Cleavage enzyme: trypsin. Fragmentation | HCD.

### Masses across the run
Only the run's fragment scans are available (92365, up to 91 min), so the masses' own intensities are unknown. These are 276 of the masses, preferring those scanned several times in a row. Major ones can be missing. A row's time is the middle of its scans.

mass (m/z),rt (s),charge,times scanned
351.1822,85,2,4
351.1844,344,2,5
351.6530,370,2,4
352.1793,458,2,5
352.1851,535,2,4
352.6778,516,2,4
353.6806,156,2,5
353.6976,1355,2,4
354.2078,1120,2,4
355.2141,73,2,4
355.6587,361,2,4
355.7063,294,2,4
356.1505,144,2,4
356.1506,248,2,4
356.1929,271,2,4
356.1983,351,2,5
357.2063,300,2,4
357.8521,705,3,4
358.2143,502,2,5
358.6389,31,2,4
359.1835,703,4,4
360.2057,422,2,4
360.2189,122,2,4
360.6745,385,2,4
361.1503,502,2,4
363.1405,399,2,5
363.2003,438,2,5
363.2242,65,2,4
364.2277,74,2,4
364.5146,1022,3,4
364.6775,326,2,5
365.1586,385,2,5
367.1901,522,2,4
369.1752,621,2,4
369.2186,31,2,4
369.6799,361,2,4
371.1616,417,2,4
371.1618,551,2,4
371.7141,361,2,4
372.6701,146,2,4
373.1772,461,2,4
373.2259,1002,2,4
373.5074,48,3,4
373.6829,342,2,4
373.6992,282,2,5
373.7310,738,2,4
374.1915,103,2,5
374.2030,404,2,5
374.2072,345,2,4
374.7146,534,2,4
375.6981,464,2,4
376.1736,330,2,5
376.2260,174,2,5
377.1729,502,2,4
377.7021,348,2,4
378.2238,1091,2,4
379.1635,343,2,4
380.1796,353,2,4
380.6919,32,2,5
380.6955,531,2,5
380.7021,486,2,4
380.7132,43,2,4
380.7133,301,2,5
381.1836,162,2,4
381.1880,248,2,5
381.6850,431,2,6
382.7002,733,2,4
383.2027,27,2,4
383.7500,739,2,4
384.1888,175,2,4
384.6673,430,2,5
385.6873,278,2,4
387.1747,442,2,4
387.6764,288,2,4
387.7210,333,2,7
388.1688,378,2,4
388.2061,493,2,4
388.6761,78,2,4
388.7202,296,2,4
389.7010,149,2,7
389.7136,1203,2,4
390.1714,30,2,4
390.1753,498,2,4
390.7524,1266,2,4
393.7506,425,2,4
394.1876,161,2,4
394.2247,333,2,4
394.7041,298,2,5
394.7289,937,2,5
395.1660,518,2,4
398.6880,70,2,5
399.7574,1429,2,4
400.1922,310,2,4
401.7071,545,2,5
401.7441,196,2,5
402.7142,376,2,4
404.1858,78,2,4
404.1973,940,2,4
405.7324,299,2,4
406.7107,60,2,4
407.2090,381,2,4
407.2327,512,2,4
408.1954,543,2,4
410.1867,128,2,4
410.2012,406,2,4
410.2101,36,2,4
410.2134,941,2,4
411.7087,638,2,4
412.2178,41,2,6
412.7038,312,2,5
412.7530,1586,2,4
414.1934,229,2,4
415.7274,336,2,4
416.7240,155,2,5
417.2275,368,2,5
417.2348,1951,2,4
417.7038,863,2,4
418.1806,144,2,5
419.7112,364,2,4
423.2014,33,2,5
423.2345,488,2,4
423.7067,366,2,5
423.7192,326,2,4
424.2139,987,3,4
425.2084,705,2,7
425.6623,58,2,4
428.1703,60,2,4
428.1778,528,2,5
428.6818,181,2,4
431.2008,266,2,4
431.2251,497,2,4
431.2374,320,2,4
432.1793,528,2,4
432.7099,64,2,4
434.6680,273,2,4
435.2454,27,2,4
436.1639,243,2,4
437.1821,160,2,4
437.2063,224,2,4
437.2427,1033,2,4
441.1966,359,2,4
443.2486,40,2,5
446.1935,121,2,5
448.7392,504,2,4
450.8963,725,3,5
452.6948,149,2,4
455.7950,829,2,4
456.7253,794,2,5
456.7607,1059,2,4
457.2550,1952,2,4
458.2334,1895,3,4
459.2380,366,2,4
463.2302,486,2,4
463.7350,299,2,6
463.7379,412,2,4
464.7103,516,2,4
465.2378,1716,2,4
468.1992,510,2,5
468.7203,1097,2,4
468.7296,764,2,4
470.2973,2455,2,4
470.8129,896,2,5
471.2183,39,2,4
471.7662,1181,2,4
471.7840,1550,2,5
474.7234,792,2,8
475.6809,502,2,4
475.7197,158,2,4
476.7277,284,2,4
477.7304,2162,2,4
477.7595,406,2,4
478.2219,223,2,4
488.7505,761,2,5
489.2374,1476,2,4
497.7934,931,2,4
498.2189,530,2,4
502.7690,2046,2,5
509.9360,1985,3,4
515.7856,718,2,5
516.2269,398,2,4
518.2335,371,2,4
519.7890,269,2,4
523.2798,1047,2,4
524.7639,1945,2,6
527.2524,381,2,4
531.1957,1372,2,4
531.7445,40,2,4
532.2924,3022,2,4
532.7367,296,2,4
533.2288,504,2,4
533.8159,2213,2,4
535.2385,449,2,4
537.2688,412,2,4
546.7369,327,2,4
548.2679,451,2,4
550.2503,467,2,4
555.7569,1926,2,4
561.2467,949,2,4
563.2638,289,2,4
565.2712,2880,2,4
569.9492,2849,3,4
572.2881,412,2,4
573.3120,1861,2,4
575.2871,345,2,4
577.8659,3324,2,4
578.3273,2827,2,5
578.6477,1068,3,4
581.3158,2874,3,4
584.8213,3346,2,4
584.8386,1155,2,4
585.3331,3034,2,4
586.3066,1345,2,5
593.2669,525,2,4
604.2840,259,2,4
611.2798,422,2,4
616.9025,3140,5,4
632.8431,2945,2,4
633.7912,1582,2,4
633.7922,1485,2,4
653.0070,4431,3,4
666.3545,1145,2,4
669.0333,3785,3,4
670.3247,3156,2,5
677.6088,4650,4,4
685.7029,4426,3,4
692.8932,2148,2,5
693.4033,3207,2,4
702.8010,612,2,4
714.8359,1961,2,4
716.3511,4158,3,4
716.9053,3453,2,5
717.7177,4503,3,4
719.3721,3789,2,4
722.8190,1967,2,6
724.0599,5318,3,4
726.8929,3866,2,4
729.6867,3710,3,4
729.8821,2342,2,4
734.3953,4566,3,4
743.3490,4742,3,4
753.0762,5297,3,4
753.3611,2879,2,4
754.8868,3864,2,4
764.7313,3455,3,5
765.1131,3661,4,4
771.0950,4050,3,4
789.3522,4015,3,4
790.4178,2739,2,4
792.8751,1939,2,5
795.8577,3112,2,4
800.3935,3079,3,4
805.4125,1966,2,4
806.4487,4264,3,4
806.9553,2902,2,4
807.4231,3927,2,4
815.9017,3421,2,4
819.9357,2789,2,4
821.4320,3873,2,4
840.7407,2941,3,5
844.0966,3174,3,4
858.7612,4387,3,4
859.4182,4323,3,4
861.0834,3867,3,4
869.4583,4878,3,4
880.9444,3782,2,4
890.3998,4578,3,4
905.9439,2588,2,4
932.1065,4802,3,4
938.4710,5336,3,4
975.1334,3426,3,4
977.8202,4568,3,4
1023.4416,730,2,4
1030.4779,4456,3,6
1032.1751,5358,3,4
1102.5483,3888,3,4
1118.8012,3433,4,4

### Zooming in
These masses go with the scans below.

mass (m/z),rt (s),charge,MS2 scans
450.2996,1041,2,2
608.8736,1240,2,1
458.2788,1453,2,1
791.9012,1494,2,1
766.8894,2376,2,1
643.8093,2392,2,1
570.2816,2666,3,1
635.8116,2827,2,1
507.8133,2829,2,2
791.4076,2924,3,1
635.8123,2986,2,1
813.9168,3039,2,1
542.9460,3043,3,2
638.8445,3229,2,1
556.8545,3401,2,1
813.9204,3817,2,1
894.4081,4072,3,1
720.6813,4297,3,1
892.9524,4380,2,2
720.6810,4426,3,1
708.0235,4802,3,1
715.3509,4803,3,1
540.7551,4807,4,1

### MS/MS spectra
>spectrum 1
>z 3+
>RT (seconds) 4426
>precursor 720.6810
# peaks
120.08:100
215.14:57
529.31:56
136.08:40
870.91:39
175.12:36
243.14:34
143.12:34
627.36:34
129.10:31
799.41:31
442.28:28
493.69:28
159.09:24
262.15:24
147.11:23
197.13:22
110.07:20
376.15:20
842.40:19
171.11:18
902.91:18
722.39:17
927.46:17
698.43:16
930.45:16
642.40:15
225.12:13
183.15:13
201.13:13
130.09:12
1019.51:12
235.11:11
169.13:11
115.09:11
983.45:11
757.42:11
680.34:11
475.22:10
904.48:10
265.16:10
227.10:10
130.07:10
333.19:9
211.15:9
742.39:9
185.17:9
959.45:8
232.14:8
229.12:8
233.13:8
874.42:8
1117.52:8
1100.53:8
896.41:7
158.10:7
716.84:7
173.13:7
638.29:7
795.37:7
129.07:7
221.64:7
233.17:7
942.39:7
Proposed peptide: none found

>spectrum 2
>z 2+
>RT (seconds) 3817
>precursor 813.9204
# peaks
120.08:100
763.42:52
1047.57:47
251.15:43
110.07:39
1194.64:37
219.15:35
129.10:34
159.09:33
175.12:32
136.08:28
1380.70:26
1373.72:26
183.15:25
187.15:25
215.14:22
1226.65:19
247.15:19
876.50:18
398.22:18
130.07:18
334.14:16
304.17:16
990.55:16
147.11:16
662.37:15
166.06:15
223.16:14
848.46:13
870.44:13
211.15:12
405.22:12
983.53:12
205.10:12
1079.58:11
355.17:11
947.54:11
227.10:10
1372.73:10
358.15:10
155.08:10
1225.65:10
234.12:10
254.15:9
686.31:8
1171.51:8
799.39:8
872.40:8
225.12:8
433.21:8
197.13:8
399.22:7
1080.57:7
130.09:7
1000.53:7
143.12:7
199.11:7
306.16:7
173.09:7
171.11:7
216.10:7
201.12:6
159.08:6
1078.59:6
Proposed peptide: VFGEFGNITSAVVMR, confident, 99%
Assigned peaks: 120.08 (F immonium) | 763.42 (y7) | 1047.57 (y10) | 1194.64 (y11) | 219.15 (a2) | 175.12 (y1) | 1380.70 (y13) | 247.15 (b2) | 876.50 (y8) | 334.14 (FGE internal) | 304.17 (b3) | 990.55 (y9) | 662.37 (y6) | 433.21 (b4) | 306.16 (y2)

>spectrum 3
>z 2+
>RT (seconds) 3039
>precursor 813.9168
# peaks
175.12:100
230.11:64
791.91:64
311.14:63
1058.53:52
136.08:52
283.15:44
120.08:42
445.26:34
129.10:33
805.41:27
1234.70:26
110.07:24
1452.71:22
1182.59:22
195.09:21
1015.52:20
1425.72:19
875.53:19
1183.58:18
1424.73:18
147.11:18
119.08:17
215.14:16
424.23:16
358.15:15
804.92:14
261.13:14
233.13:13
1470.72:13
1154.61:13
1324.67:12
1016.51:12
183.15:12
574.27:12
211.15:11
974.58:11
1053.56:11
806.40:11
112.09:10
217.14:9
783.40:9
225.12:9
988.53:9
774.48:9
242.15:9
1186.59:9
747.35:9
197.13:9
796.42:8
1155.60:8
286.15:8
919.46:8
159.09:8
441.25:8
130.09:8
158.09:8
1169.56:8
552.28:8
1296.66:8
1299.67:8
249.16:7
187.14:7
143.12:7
Proposed peptide: FYLQPLTPAEAAQR plus a sodium ion in place of a proton (+21.982 Da), site not determined, tentative, 40%
Assigned peaks: 175.12 (y1) | 311.14 (b2) | 1058.53 (y10-17) | 136.08 (Y immonium) | 283.15 (a2) | 120.08 (F immonium) | 445.26 (y4) | 805.41 (precursor-17(2+)) | 1452.71 (b13) | 1182.59 (b10) | 1425.72 (a13 iso1) | 1424.73 (a13) | 215.14 (LT internal) | 424.23 (b3) | 804.92 (precursor-18(2+)) | 1324.67 (b12) | 183.15 (PL-28 internal) | 211.15 (PL internal) | 112.09 (R-17 immonium) | 242.15 (LQ internal) | 1186.59 (y11-17) | 747.35 (y7-17) | 197.13 (LT-18 internal) | 286.15 (y2-17) | 158.09 (y1-17) | 552.28 (b4) | 1296.66 (a12) | 1299.67 (y12-17) | 187.14 (LT-28 internal)

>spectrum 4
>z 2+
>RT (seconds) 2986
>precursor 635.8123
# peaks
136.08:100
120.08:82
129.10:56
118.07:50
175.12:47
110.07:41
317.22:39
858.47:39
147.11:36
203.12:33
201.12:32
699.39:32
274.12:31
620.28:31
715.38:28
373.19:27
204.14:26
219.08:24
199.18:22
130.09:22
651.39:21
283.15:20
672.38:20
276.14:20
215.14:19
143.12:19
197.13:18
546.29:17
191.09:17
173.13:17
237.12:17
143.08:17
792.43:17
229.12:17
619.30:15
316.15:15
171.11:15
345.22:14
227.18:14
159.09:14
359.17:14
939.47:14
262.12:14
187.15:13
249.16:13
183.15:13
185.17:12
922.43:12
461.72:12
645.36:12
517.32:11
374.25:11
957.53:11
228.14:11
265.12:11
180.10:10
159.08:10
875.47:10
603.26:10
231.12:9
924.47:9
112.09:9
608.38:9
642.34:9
Proposed peptide: SMIM[+15.9949]FVGDGIGK, confident, 99%
Assigned peaks: 120.08 (F immonium) | 129.10 (y1-18) | 317.22 (y3) | 147.11 (y1) | 204.14 (y2) | 219.08 (b2) | 130.09 (y1-17) | 546.29 (y6) | 191.09 (a2) | 792.43 (y8) | 939.47 (y9) | 922.43 (y9-17) | 461.72 (y9-17(2+)) | 645.36 (y7) | 374.25 (y4) | 228.14 (GIG internal) | 875.47 (y9-64)

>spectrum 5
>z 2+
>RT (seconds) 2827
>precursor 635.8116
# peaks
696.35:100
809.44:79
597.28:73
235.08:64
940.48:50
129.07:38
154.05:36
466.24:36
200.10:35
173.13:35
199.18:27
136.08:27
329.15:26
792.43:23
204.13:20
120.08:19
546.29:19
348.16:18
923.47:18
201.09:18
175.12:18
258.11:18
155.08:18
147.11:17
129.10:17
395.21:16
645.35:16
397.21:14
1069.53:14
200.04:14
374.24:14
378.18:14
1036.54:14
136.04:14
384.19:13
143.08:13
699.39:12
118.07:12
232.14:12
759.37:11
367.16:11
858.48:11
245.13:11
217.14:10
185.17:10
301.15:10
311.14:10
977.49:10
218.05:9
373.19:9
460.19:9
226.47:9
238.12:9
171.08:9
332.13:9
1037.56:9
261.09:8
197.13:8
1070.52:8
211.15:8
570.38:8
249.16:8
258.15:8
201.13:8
Same precursor as scan 4, but 3 min earlier. A modification may sit on another residue here, which would move the fragments between the two sites. Shared peaks include that scan's y1, y2, y4, y6, y7 and y8.
Proposed peptide: SM[+15.9949]IMFVGDGIGK, confident, 99%
Assigned peaks: 235.08 (b2) | 792.43 (y8) | 204.13 (y2) | 120.08 (F immonium) | 546.29 (y6) | 348.16 (b3) | 923.47 (y9) | 147.11 (y1) | 129.10 (y1-18) | 645.35 (y7) | 374.24 (y4) | 1036.54 (y10) | 171.08 (b2-64)
Likely also present: AGAEMLVMAYGR, 2+, precursor 634.81. Ions: 129.07 (b2) | 175.12 (y1) | 200.10 (b3) | 232.14 (y2) | 329.15 (b4) | 395.21 (y3) | 460.19 (b5) | 466.24 (y4) | 597.28 (y5) | 696.35 (y6) | 809.44 (y7) | 940.48 (y8) | 1069.53 (y9)

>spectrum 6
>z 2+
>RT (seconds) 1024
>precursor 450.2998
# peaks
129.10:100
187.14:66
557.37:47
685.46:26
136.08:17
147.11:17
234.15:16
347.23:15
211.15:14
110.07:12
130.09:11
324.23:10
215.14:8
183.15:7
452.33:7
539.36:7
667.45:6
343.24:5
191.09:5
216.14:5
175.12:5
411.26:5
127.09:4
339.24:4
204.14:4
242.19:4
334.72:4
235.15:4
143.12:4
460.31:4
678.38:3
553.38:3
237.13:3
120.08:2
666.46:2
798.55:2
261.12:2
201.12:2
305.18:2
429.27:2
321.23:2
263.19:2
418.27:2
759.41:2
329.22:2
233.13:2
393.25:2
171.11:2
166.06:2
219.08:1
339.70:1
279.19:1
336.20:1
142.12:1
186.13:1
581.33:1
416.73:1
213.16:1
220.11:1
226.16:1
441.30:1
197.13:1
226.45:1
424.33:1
Proposed peptide: TLKPILSK, confident, 99%
Assigned peaks: 129.10 (y1-18) | 187.14 (a2) | 557.37 (y5) | 685.46 (y6) | 147.11 (y1) | 234.15 (y2) | 347.23 (y3) | 211.15 (PI internal) | 130.09 (y1-17) | 324.23 (PIL internal) | 215.14 (b2) | 183.15 (PI-28 internal) | 452.33 (LKPI internal) | 539.36 (y5-18) | 667.45 (y6-18) | 343.24 (b3) | 216.14 (y2-18) | 411.26 (PILS internal) | 339.24 (LKP internal) | 242.19 (LK internal) | 334.72 (y6-17(2+)) | 460.31 (y4) | 553.38 (b5) | 666.46 (b6) | 798.55 (y7) | 201.12 (LS internal) | 329.22 (y3-18) | 279.19 (y5(2+)) | 226.16 (KP internal) | 441.30 (precursor-18(2+)) | 197.13 (b2-18)

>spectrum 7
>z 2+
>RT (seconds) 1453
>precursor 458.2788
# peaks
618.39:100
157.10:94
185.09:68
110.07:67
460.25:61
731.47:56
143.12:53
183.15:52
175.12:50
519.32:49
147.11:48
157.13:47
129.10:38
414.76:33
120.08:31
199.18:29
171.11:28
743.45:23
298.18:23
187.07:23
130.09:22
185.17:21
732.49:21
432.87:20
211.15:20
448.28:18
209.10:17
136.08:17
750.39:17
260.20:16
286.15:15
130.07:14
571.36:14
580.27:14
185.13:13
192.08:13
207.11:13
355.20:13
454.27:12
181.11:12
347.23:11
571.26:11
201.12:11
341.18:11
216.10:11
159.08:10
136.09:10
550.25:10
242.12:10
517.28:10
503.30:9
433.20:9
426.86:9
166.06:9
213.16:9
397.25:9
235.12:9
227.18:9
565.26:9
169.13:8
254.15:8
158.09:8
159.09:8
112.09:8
Proposed peptide: SPIVATSIK, confident, 99%
Assigned peaks: 618.39 (y6) | 157.10 (a2) | 185.09 (b2) | 731.47 (y7) | 519.32 (y5) | 147.11 (y1) | 129.10 (y1-18) | 414.76 (y8(2+)) | 298.18 (b3) | 130.09 (y1-17) | 448.28 (y4) | 260.20 (y2) | 347.23 (y3) | 397.25 (b4)

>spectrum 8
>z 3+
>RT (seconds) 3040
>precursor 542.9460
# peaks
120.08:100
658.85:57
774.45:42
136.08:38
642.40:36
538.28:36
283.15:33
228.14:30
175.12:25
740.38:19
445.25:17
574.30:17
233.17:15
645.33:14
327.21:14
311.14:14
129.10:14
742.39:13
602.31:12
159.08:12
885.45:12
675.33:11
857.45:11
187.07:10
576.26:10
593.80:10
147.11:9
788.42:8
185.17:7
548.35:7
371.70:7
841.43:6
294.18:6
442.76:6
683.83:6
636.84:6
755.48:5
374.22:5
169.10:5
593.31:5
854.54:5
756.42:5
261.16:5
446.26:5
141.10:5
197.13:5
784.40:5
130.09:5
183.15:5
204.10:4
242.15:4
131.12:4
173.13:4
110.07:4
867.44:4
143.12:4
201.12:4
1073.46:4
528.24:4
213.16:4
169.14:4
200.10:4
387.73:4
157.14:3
Proposed peptide: unidentified

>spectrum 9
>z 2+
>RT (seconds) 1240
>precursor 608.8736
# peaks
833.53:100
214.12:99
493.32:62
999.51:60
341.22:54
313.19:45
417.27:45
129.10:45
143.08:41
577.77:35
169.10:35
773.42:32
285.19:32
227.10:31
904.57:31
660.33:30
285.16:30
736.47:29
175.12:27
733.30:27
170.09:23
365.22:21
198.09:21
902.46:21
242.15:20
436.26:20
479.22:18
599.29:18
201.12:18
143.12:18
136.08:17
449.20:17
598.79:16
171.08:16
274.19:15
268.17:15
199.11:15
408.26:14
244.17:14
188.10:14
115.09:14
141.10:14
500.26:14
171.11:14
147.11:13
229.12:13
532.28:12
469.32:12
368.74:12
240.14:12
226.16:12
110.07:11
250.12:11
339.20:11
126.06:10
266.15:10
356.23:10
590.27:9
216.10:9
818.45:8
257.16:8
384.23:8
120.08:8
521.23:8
Proposed peptide: AAAVAPPAVKPPK, confident, 99%
Assigned peaks: 833.53 (y8) | 214.12 (b3) | 493.32 (PPAVK internal) | 341.22 (y3) | 313.19 (b4) | 417.27 (y8(2+)) | 129.10 (y1-18) | 143.08 (b2) | 285.19 (a4) | 904.57 (y9) | 736.47 (y7) | 365.22 (VAPP internal) | 242.15 (AAV internal) | 268.17 (VAP internal) | 244.17 (y2) | 115.09 (a2) | 147.11 (y1) | 469.32 (y4) | 368.74 (y7(2+)) | 226.16 (y2-18) | 339.20 (AVAP internal) | 266.15 (APP internal) | 356.23 (a5) | 384.23 (b5)

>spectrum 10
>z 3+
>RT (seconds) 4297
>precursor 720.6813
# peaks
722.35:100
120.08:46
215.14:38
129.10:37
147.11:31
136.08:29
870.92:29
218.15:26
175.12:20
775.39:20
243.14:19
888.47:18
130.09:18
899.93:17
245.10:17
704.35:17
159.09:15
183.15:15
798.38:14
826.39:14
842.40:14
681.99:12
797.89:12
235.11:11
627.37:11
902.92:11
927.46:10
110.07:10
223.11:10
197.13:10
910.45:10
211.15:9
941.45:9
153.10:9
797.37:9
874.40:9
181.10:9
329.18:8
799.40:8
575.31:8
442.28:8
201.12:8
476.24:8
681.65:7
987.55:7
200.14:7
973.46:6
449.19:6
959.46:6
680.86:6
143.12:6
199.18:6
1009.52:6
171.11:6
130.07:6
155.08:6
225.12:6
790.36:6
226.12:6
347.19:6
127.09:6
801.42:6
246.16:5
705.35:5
Proposed peptide: ELIGPAMYFGLM[+15.9949]GDGQPIGR with a sodium ion in place of a proton (+21.982 Da); the site is not settled, doubtful, 20%; ELIGPAM[+15.9949]YFGLMGDGQPIGR plus a sodium ion in place of a proton (+21.982 Da), site not determined, doubtful, 20%
The peaks do not settle the modification site.
Assigned peaks under the best match: 120.08 (F immonium) | 215.14 (a2) | 136.08 (Y immonium) | 870.92 (y17-64(2+)) | 175.12 (y1) | 243.14 (b2) | 627.37 (y6) | 902.92 (y17(2+)) | 927.46 (y18-64(2+)) | 874.40 (y16(2+)) | 442.28 (y4) | 959.46 (y18(2+)) | 225.12 (b2-18) | 790.36 (y14(2+)) | 226.12 (GPA internal)

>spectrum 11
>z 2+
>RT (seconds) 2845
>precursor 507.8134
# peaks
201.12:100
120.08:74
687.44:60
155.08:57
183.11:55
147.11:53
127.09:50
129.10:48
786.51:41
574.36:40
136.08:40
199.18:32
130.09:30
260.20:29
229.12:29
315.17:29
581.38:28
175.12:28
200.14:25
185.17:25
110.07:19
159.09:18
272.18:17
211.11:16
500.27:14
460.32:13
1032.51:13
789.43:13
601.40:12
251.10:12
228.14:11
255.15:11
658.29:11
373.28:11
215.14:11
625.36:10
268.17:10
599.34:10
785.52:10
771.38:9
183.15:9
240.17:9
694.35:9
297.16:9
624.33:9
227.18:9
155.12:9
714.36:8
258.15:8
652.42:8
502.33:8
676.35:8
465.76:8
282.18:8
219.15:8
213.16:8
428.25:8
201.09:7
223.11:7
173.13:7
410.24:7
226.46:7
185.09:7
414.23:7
Proposed peptide: EVVLNSLLK, confident, 99%
Assigned peaks: 201.12 (a2) | 687.44 (y6) | 147.11 (y1) | 129.10 (y1-18) | 786.51 (y7) | 574.36 (y5) | 130.09 (y1-17) | 260.20 (y2) | 229.12 (b2) | 315.17 (LNS internal) | 211.11 (b2-18) | 460.32 (y4) | 373.28 (y3) | 297.16 (LNS-18 internal) | 624.33 (b6-18) | 428.25 (LNSL internal) | 414.23 (VLNS internal)

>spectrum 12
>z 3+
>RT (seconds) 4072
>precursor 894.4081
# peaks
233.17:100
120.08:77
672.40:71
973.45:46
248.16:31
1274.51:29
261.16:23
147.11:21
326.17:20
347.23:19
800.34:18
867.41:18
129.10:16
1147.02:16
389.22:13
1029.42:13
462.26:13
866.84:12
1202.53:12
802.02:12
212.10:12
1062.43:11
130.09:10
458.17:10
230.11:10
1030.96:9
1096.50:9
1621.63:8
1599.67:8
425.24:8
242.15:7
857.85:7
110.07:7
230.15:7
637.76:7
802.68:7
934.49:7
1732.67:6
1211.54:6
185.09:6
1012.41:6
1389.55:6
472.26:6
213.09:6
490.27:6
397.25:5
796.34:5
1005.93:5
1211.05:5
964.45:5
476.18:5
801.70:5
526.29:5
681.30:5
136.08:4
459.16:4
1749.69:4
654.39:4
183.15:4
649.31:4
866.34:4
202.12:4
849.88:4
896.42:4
Proposed peptide: FIQTMDPDHEDRFDFDPLDVTK, confident, 99%
Assigned peaks: 233.17 (a2) | 120.08 (F immonium) | 672.40 (y6) | 973.45 (y16(2+)) | 248.16 (y2) | 261.16 (b2) | 147.11 (y1) | 326.17 (DPL internal) | 347.23 (y3) | 867.41 (y14(2+)) | 129.10 (y1-18) | 1147.02 (y19(2+)) | 389.22 (b3) | 462.26 (y4) | 1202.53 (y20-17(2+)) | 212.10 (QT-18 internal) | 130.09 (y1-17) | 230.11 (QT internal) | 1030.96 (y17(2+)) | 1096.50 (y18(2+)) | 425.24 (PLDV internal) | 242.15 (IQ internal) | 110.07 (H immonium) | 230.15 (y2-18) | 934.49 (y8) | 185.09 (DP-28 internal) | 472.26 (b4-18) | 213.09 (DP internal) | 490.27 (b4) | 1211.05 (y20(2+)) | 964.45 (y16-18(2+)) | 476.18 (QTMD internal) | 526.29 (PLDVT internal) | 654.39 (y6-18) | 202.12 (QT-28 internal)

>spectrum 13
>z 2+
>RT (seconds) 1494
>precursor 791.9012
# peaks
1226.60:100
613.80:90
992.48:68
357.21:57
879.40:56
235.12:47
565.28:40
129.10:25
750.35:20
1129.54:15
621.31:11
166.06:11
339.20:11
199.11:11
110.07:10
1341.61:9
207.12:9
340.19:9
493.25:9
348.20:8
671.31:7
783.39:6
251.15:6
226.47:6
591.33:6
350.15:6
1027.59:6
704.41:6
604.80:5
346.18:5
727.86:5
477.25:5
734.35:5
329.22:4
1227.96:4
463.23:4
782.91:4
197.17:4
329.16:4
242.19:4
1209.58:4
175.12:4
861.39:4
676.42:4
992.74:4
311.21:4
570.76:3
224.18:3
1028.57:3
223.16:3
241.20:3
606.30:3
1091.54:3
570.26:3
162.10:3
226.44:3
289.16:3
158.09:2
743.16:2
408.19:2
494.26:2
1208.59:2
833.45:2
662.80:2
Proposed peptide: KLDPHIEEQFGGGR, confident, 99%
Assigned peaks: 1226.60 (y11) | 613.80 (y11(2+)) | 992.48 (y9) | 357.21 (b3) | 879.40 (y8) | 235.12 (PH internal) | 565.28 (y10(2+)) | 750.35 (y7) | 1129.54 (y10) | 621.31 (y6) | 339.20 (b3-18) | 110.07 (H immonium) | 1341.61 (y12) | 207.12 (PH-28 internal) | 340.19 (b3-17) | 493.25 (y5) | 348.20 (PHI internal) | 671.31 (y12(2+)) | 783.39 (precursor-17(2+)) | 251.15 (HI internal) | 591.33 (b5) | 350.15 (DPH internal) | 704.41 (b6) | 604.80 (y11-18(2+)) | 346.18 (y4) | 727.86 (y13(2+)) | 734.35 (PHIEEQ internal) | 329.22 (a3) | 463.23 (LDPH internal) | 329.16 (y4-17) | 242.19 (b2) | 175.12 (y1) | 861.39 (y8-18) | 224.18 (b2-18) | 223.16 (HI-28 internal) | 289.16 (y3) | 158.09 (y1-17) | 1208.59 (y11-18) | 833.45 (b7) | 662.80 (y12-17(2+))

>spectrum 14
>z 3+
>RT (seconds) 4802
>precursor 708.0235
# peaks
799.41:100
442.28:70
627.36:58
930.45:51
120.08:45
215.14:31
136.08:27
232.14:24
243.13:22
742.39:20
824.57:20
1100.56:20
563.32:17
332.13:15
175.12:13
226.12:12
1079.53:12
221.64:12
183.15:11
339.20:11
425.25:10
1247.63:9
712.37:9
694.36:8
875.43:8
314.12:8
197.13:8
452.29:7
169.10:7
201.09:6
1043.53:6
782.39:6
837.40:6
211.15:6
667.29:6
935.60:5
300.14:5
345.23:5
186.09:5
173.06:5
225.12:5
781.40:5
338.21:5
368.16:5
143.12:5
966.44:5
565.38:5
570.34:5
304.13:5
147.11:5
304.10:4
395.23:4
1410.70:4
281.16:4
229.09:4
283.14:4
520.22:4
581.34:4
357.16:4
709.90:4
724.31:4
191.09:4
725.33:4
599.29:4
Proposed peptide: ELIGPAMYFGLMGDGQPIGR, confident, 99%
Assigned peaks: 799.41 (y8) | 442.28 (y4) | 627.36 (y6) | 930.45 (y9) | 120.08 (F immonium) | 215.14 (a2) | 136.08 (Y immonium) | 232.14 (y2) | 243.13 (b2) | 742.39 (y7) | 1100.56 (y11) | 563.32 (b6-18) | 175.12 (y1) | 226.12 (QP internal) | 1079.53 (b10) | 221.64 (y4(2+)) | 183.15 (PI-28 internal) | 339.20 (QPI internal) | 425.25 (y4-17) | 1247.63 (y12) | 712.37 (b7) | 694.36 (b7-18) | 875.43 (b8) | 169.10 (PA internal) | 1043.53 (y10) | 782.39 (y8-17) | 211.15 (PI internal) | 667.29 (PAMYFG internal) | 345.23 (y3) | 186.09 (GQ internal) | 173.06 (GD internal) | 225.12 (b2-18) | 781.40 (y8-18) | 338.21 (b3-18) | 368.16 (YFG internal) | 570.34 (y5) | 304.10 (MGD internal) | 395.23 (b4-18) | 1410.70 (y13) | 357.16 (GPAM internal)

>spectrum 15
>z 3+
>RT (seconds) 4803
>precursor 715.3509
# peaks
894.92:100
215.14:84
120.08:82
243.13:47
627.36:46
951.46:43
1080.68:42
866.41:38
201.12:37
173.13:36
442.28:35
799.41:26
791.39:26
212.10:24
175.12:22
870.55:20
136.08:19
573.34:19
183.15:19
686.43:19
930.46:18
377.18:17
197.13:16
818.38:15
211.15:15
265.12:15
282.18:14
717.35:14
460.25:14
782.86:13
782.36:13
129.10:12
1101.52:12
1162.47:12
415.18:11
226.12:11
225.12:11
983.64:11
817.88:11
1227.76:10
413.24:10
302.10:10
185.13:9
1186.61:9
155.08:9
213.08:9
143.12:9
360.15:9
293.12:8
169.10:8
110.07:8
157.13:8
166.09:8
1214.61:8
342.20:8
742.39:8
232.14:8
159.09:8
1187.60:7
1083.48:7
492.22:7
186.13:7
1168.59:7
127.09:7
Proposed peptide: no reliable match

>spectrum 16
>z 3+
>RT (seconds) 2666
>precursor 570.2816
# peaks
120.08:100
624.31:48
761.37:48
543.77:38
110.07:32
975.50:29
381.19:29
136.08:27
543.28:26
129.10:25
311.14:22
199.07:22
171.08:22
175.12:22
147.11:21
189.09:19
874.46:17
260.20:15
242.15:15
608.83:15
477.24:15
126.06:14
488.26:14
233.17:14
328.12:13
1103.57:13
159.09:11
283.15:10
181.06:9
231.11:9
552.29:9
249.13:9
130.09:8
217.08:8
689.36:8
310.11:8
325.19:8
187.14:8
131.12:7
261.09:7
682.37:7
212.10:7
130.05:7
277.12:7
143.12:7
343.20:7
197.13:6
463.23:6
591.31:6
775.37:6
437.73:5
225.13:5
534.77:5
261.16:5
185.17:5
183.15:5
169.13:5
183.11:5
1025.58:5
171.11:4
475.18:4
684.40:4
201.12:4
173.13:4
Proposed peptide: ESEFLQTLHFNSTR, confident, 99%
Assigned peaks: 120.08 (F immonium) | 624.31 (y5) | 761.37 (y6) | 543.77 (y9-17(2+)) | 110.07 (H immonium) | 975.50 (y8) | 381.19 (y6(2+)) | 543.28 (y9-18(2+)) | 199.07 (b2-18) | 175.12 (y1) | 189.09 (a2) | 874.46 (y7) | 242.15 (LQ internal) | 608.83 (y10(2+)) | 477.24 (y4) | 488.26 (y8(2+)) | 233.17 (FL-28 internal) | 328.12 (b3-18) | 1103.57 (y9) | 552.29 (y9(2+)) | 249.13 (EF-28 internal) | 217.08 (b2) | 325.19 (LQT-18 internal) | 682.37 (y11(2+)) | 277.12 (EF internal) | 343.20 (LQT internal) | 437.73 (y7(2+)) | 261.16 (FL internal) | 475.18 (b4-18)

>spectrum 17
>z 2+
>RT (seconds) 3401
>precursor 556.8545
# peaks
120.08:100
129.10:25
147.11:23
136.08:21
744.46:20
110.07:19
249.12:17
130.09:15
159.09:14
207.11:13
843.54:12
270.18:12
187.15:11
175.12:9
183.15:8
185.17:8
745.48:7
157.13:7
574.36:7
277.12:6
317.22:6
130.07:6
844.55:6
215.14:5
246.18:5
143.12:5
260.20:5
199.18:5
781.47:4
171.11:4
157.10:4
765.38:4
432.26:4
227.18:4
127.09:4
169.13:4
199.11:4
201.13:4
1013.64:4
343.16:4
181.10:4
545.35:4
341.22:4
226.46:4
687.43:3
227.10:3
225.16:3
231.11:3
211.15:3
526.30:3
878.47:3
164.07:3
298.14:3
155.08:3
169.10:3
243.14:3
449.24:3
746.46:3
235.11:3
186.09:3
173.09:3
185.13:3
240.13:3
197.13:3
Proposed peptide: VGIVGLGSIGLK, confident, 99%
Assigned peaks: 129.10 (a2) | 147.11 (y1) | 744.46 (y8) | 130.09 (y1-17) | 843.54 (y9) | 270.18 (b3) | 574.36 (y6) | 317.22 (y3) | 260.20 (y2) | 157.10 (b2) | 1013.64 (y11) | 687.43 (y7)

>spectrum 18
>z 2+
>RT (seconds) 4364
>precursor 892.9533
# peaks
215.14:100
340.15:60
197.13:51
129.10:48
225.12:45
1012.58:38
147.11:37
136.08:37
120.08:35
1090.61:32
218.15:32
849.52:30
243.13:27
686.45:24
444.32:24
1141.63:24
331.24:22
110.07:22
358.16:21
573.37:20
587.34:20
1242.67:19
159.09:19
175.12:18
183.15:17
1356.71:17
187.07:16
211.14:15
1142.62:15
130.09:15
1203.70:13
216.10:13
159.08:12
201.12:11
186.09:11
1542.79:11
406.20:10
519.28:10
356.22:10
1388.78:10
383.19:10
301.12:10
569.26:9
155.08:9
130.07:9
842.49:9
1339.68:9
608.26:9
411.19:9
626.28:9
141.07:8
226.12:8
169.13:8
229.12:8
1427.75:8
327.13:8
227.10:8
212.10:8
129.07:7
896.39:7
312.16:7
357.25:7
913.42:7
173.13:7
Proposed peptide: ELDANTEYYLELLAK, confident, 99%
Assigned peaks: 215.14 (a2) | 340.15 (b3-18) | 129.10 (y1-18) | 225.12 (b2-18) | 1012.58 (y8) | 147.11 (y1) | 136.08 (Y immonium) | 218.15 (y2) | 849.52 (y7) | 243.13 (b2) | 686.45 (y6) | 444.32 (y4) | 1141.63 (y9) | 331.24 (y3) | 358.16 (b3) | 573.37 (y5) | 1242.67 (y10) | 1356.71 (y11) | 187.07 (DA internal) | 130.09 (y1-17) | 216.10 (NT internal) | 159.08 (DA-28 internal) | 201.12 (y2-17) | 186.09 (AN internal) | 1542.79 (y13) | 406.20 (YLE internal) | 519.28 (YLEL internal) | 356.22 (LEL internal) | 301.12 (DAN internal) | 1339.68 (y11-17) | 411.19 (b4-18) | 626.28 (b6-18) | 229.12 (LD internal) | 1427.75 (y12) | 327.13 (YY internal)

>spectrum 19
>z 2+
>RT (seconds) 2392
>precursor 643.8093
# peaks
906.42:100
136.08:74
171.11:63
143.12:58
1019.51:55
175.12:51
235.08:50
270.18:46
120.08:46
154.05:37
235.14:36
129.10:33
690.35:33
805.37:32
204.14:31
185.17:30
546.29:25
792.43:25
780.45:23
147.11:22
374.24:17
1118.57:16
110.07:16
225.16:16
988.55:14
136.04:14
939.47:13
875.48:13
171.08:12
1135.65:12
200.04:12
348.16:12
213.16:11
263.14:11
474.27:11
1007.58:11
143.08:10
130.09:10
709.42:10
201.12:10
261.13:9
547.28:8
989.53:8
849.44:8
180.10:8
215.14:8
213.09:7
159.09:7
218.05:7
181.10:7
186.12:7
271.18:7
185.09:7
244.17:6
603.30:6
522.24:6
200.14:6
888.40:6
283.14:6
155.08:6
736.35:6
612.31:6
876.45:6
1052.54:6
Against scan 4, this peptide measures about 15.99 Da heavier. Shared peaks include that scan's y1, y2, y4, y6, y8 and y9. Shifted by that mass: scan 4's b2 to 235.08.
Proposed peptide: SM[+15.9949]IM[+15.9949]FVGDGIGK, confident, 99%
Assigned peaks: 235.08 (b2) | 120.08 (F immonium) | 129.10 (y1-18) | 204.14 (y2) | 546.29 (y6) | 792.43 (y8) | 147.11 (y1) | 374.24 (y4) | 988.55 (y10-64) | 939.47 (y9) | 171.08 (b2-64) | 348.16 (b3) | 130.09 (y1-17) | 186.12 (y2-18)

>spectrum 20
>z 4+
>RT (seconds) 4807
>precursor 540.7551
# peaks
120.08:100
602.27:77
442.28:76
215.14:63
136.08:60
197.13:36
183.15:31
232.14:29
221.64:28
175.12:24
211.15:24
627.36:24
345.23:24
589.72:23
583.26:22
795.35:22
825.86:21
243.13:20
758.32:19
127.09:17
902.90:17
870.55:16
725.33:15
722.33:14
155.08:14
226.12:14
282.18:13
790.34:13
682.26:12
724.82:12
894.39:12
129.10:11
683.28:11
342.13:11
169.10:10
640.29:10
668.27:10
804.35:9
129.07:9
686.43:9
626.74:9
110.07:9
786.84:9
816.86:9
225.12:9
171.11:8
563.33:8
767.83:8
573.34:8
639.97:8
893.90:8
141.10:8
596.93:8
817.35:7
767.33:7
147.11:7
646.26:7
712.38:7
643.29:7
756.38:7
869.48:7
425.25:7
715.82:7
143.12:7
Against scan 14, the neutral mass is about 37.94 Da heavier. Shared peaks include scan 14's b2, b7, y1, y2, y3, y4, y4(2+) and y6.
Proposed peptide: ELIGPAMYFGLMGDGQPIGR plus a potassium ion in place of a proton (+37.956 Da), site not determined, fairly confident, 90%
Assigned peaks: 120.08 (F immonium) | 442.28 (y4) | 215.14 (a2) | 136.08 (Y immonium) | 183.15 (PI-28 internal) | 232.14 (y2) | 221.64 (y4(2+)) | 175.12 (y1) | 211.15 (PI internal) | 627.36 (y6) | 345.23 (y3) | 825.86 (y15(2+)) | 243.13 (b2) | 127.09 (GP-28 internal) | 902.90 (y17(2+)) | 155.08 (GP internal) | 226.12 (QP internal) | 790.34 (y14(2+)) | 724.82 (y13(2+)) | 894.39 (y17-17(2+)) | 169.10 (PA internal) | 816.86 (y15-18(2+)) | 225.12 (b2-18) | 171.11 (IG internal) | 563.33 (b6-18) | 893.90 (y17-18(2+)) | 141.10 (PA-28 internal) | 817.35 (y15-17(2+)) | 712.38 (b7) | 643.29 (y12(2+)) | 425.25 (y4-17) | 715.82 (y13-18(2+)) | 143.12 (IG-28 internal)

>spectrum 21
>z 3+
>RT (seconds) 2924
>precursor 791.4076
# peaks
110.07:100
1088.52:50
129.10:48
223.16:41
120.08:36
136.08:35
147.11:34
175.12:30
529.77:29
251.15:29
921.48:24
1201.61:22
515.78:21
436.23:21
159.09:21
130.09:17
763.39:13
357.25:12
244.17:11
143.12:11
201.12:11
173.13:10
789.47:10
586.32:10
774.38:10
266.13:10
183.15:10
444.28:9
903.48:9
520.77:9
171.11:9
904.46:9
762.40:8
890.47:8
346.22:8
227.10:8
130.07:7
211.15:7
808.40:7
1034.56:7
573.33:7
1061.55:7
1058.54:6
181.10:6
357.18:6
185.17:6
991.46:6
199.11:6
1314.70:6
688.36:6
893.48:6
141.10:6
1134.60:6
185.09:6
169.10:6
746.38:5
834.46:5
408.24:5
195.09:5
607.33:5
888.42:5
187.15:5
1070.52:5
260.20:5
Proposed peptide: HILNELNSHILPSTDDESPLK, confident, 99%
Assigned peaks: 110.07 (H immonium) | 1088.52 (y10) | 129.10 (y1-18) | 223.16 (a2) | 147.11 (y1) | 529.77 (b9(2+)) | 251.15 (b2) | 921.48 (b8) | 1201.61 (y11) | 130.09 (y1-17) | 357.25 (y3) | 586.32 (b10(2+)) | 183.15 (LP-28 internal) | 444.28 (y4) | 903.48 (b8-18) | 520.77 (b9-18(2+)) | 904.46 (b8-17) | 346.22 (b3-18) | 211.15 (LP internal) | 573.33 (y5) | 1061.55 (y19(2+)) | 1058.54 (b9) | 357.18 (LNE internal) | 991.46 (y9) | 1314.70 (y12) | 688.36 (y6) | 185.09 (PS internal) | 834.46 (b7) | 607.33 (b5) | 1070.52 (y10-18) | 260.20 (y2)

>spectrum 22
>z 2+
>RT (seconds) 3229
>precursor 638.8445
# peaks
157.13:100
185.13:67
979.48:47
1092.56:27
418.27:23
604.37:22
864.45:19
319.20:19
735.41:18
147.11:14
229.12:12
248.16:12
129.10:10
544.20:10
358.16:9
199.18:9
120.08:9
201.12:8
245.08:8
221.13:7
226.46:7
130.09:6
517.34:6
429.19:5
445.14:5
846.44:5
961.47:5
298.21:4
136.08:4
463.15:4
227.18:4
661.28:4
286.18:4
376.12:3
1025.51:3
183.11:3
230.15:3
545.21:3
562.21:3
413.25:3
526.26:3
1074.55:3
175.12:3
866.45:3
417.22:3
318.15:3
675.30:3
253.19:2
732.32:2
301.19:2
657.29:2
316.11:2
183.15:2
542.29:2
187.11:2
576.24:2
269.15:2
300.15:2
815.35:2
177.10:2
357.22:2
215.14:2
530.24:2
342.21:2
Proposed peptide: ALLDEMSVVATK, confident, 99%
Assigned peaks: 157.13 (a2) | 185.13 (b2) | 979.48 (y9) | 1092.56 (y10) | 418.27 (y4) | 604.37 (y6) | 864.45 (y8) | 319.20 (y3) | 735.41 (y7) | 147.11 (y1) | 229.12 (LD internal) | 248.16 (y2) | 129.10 (y1-18) | 358.16 (LDE internal) | 199.18 (LL-28 internal) | 201.12 (LD-28 internal) | 245.08 (DE internal) | 130.09 (y1-17) | 517.34 (y5) | 846.44 (y8-18) | 961.47 (y9-18) | 298.21 (b3) | 463.15 (DEMS internal) | 227.18 (LL internal) | 286.18 (SVV internal) | 376.12 (DEM internal) | 230.15 (y2-18) | 413.25 (b4) | 1074.55 (y10-18) | 417.22 (MSVV internal) | 318.15 (MSV internal) | 301.19 (y3-18) | 542.29 (b5) | 187.11 (SV internal) | 357.22 (SVVA internal) | 342.21 (LLD internal)

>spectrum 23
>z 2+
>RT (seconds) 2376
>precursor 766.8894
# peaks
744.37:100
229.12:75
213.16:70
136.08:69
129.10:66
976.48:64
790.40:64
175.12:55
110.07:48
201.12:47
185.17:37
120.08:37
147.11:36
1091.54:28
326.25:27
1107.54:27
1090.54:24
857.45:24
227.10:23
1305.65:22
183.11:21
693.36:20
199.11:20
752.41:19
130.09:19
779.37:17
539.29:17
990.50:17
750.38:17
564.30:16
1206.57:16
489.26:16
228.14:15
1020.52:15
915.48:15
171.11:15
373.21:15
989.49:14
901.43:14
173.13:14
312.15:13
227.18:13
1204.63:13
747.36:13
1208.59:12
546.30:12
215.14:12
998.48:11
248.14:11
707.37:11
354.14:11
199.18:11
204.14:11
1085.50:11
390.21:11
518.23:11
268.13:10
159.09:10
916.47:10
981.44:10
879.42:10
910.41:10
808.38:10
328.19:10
Proposed peptide: INPTSYLPSNPSSR, confident, 99%
Assigned peaks: 744.37 (y7) | 136.08 (Y immonium) | 175.12 (y1) | 1107.54 (y10) | 857.45 (y8) | 1305.65 (y12) | 228.14 (b2) | 1020.52 (y9) | 1208.59 (y11)

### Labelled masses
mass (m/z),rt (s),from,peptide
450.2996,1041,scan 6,TLKPILSK
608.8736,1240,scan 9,AAAVAPPAVKPPK
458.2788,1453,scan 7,SPIVATSIK
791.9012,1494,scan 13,KLDPHIEEQFGGGR
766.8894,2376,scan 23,INPTSYLPSNPSSR
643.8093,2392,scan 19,SM[+15.9949]IM[+15.9949]FVGDGIGK
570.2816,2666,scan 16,ESEFLQTLHFNSTR
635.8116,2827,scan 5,SM[+15.9949]IMFVGDGIGK
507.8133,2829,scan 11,EVVLNSLLK
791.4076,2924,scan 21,HILNELNSHILPSTDDESPLK
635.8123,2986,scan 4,SMIM[+15.9949]FVGDGIGK
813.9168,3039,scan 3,FYLQPLTPAEAAQR with a sodium ion in place of a proton (+21.982 Da); the site is not settled (only a guess)
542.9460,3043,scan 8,unlabelled
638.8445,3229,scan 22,ALLDEMSVVATK
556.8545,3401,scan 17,VGIVGLGSIGLK
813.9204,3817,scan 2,VFGEFGNITSAVVMR
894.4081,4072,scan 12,FIQTMDPDHEDRFDFDPLDVTK
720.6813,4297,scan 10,ELIGPAMYFGLM[+15.9949]GDGQPIGR with a sodium ion in place of a proton (+21.982 Da); the site is not settled (only a guess)
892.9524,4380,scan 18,ELDANTEYYLELLAK
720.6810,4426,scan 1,unlabelled
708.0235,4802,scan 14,ELIGPAMYFGLMGDGQPIGR
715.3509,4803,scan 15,unlabelled
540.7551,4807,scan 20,ELIGPAMYFGLMGDGQPIGR with a potassium ion in place of a proton (+37.956 Da); the site is not settled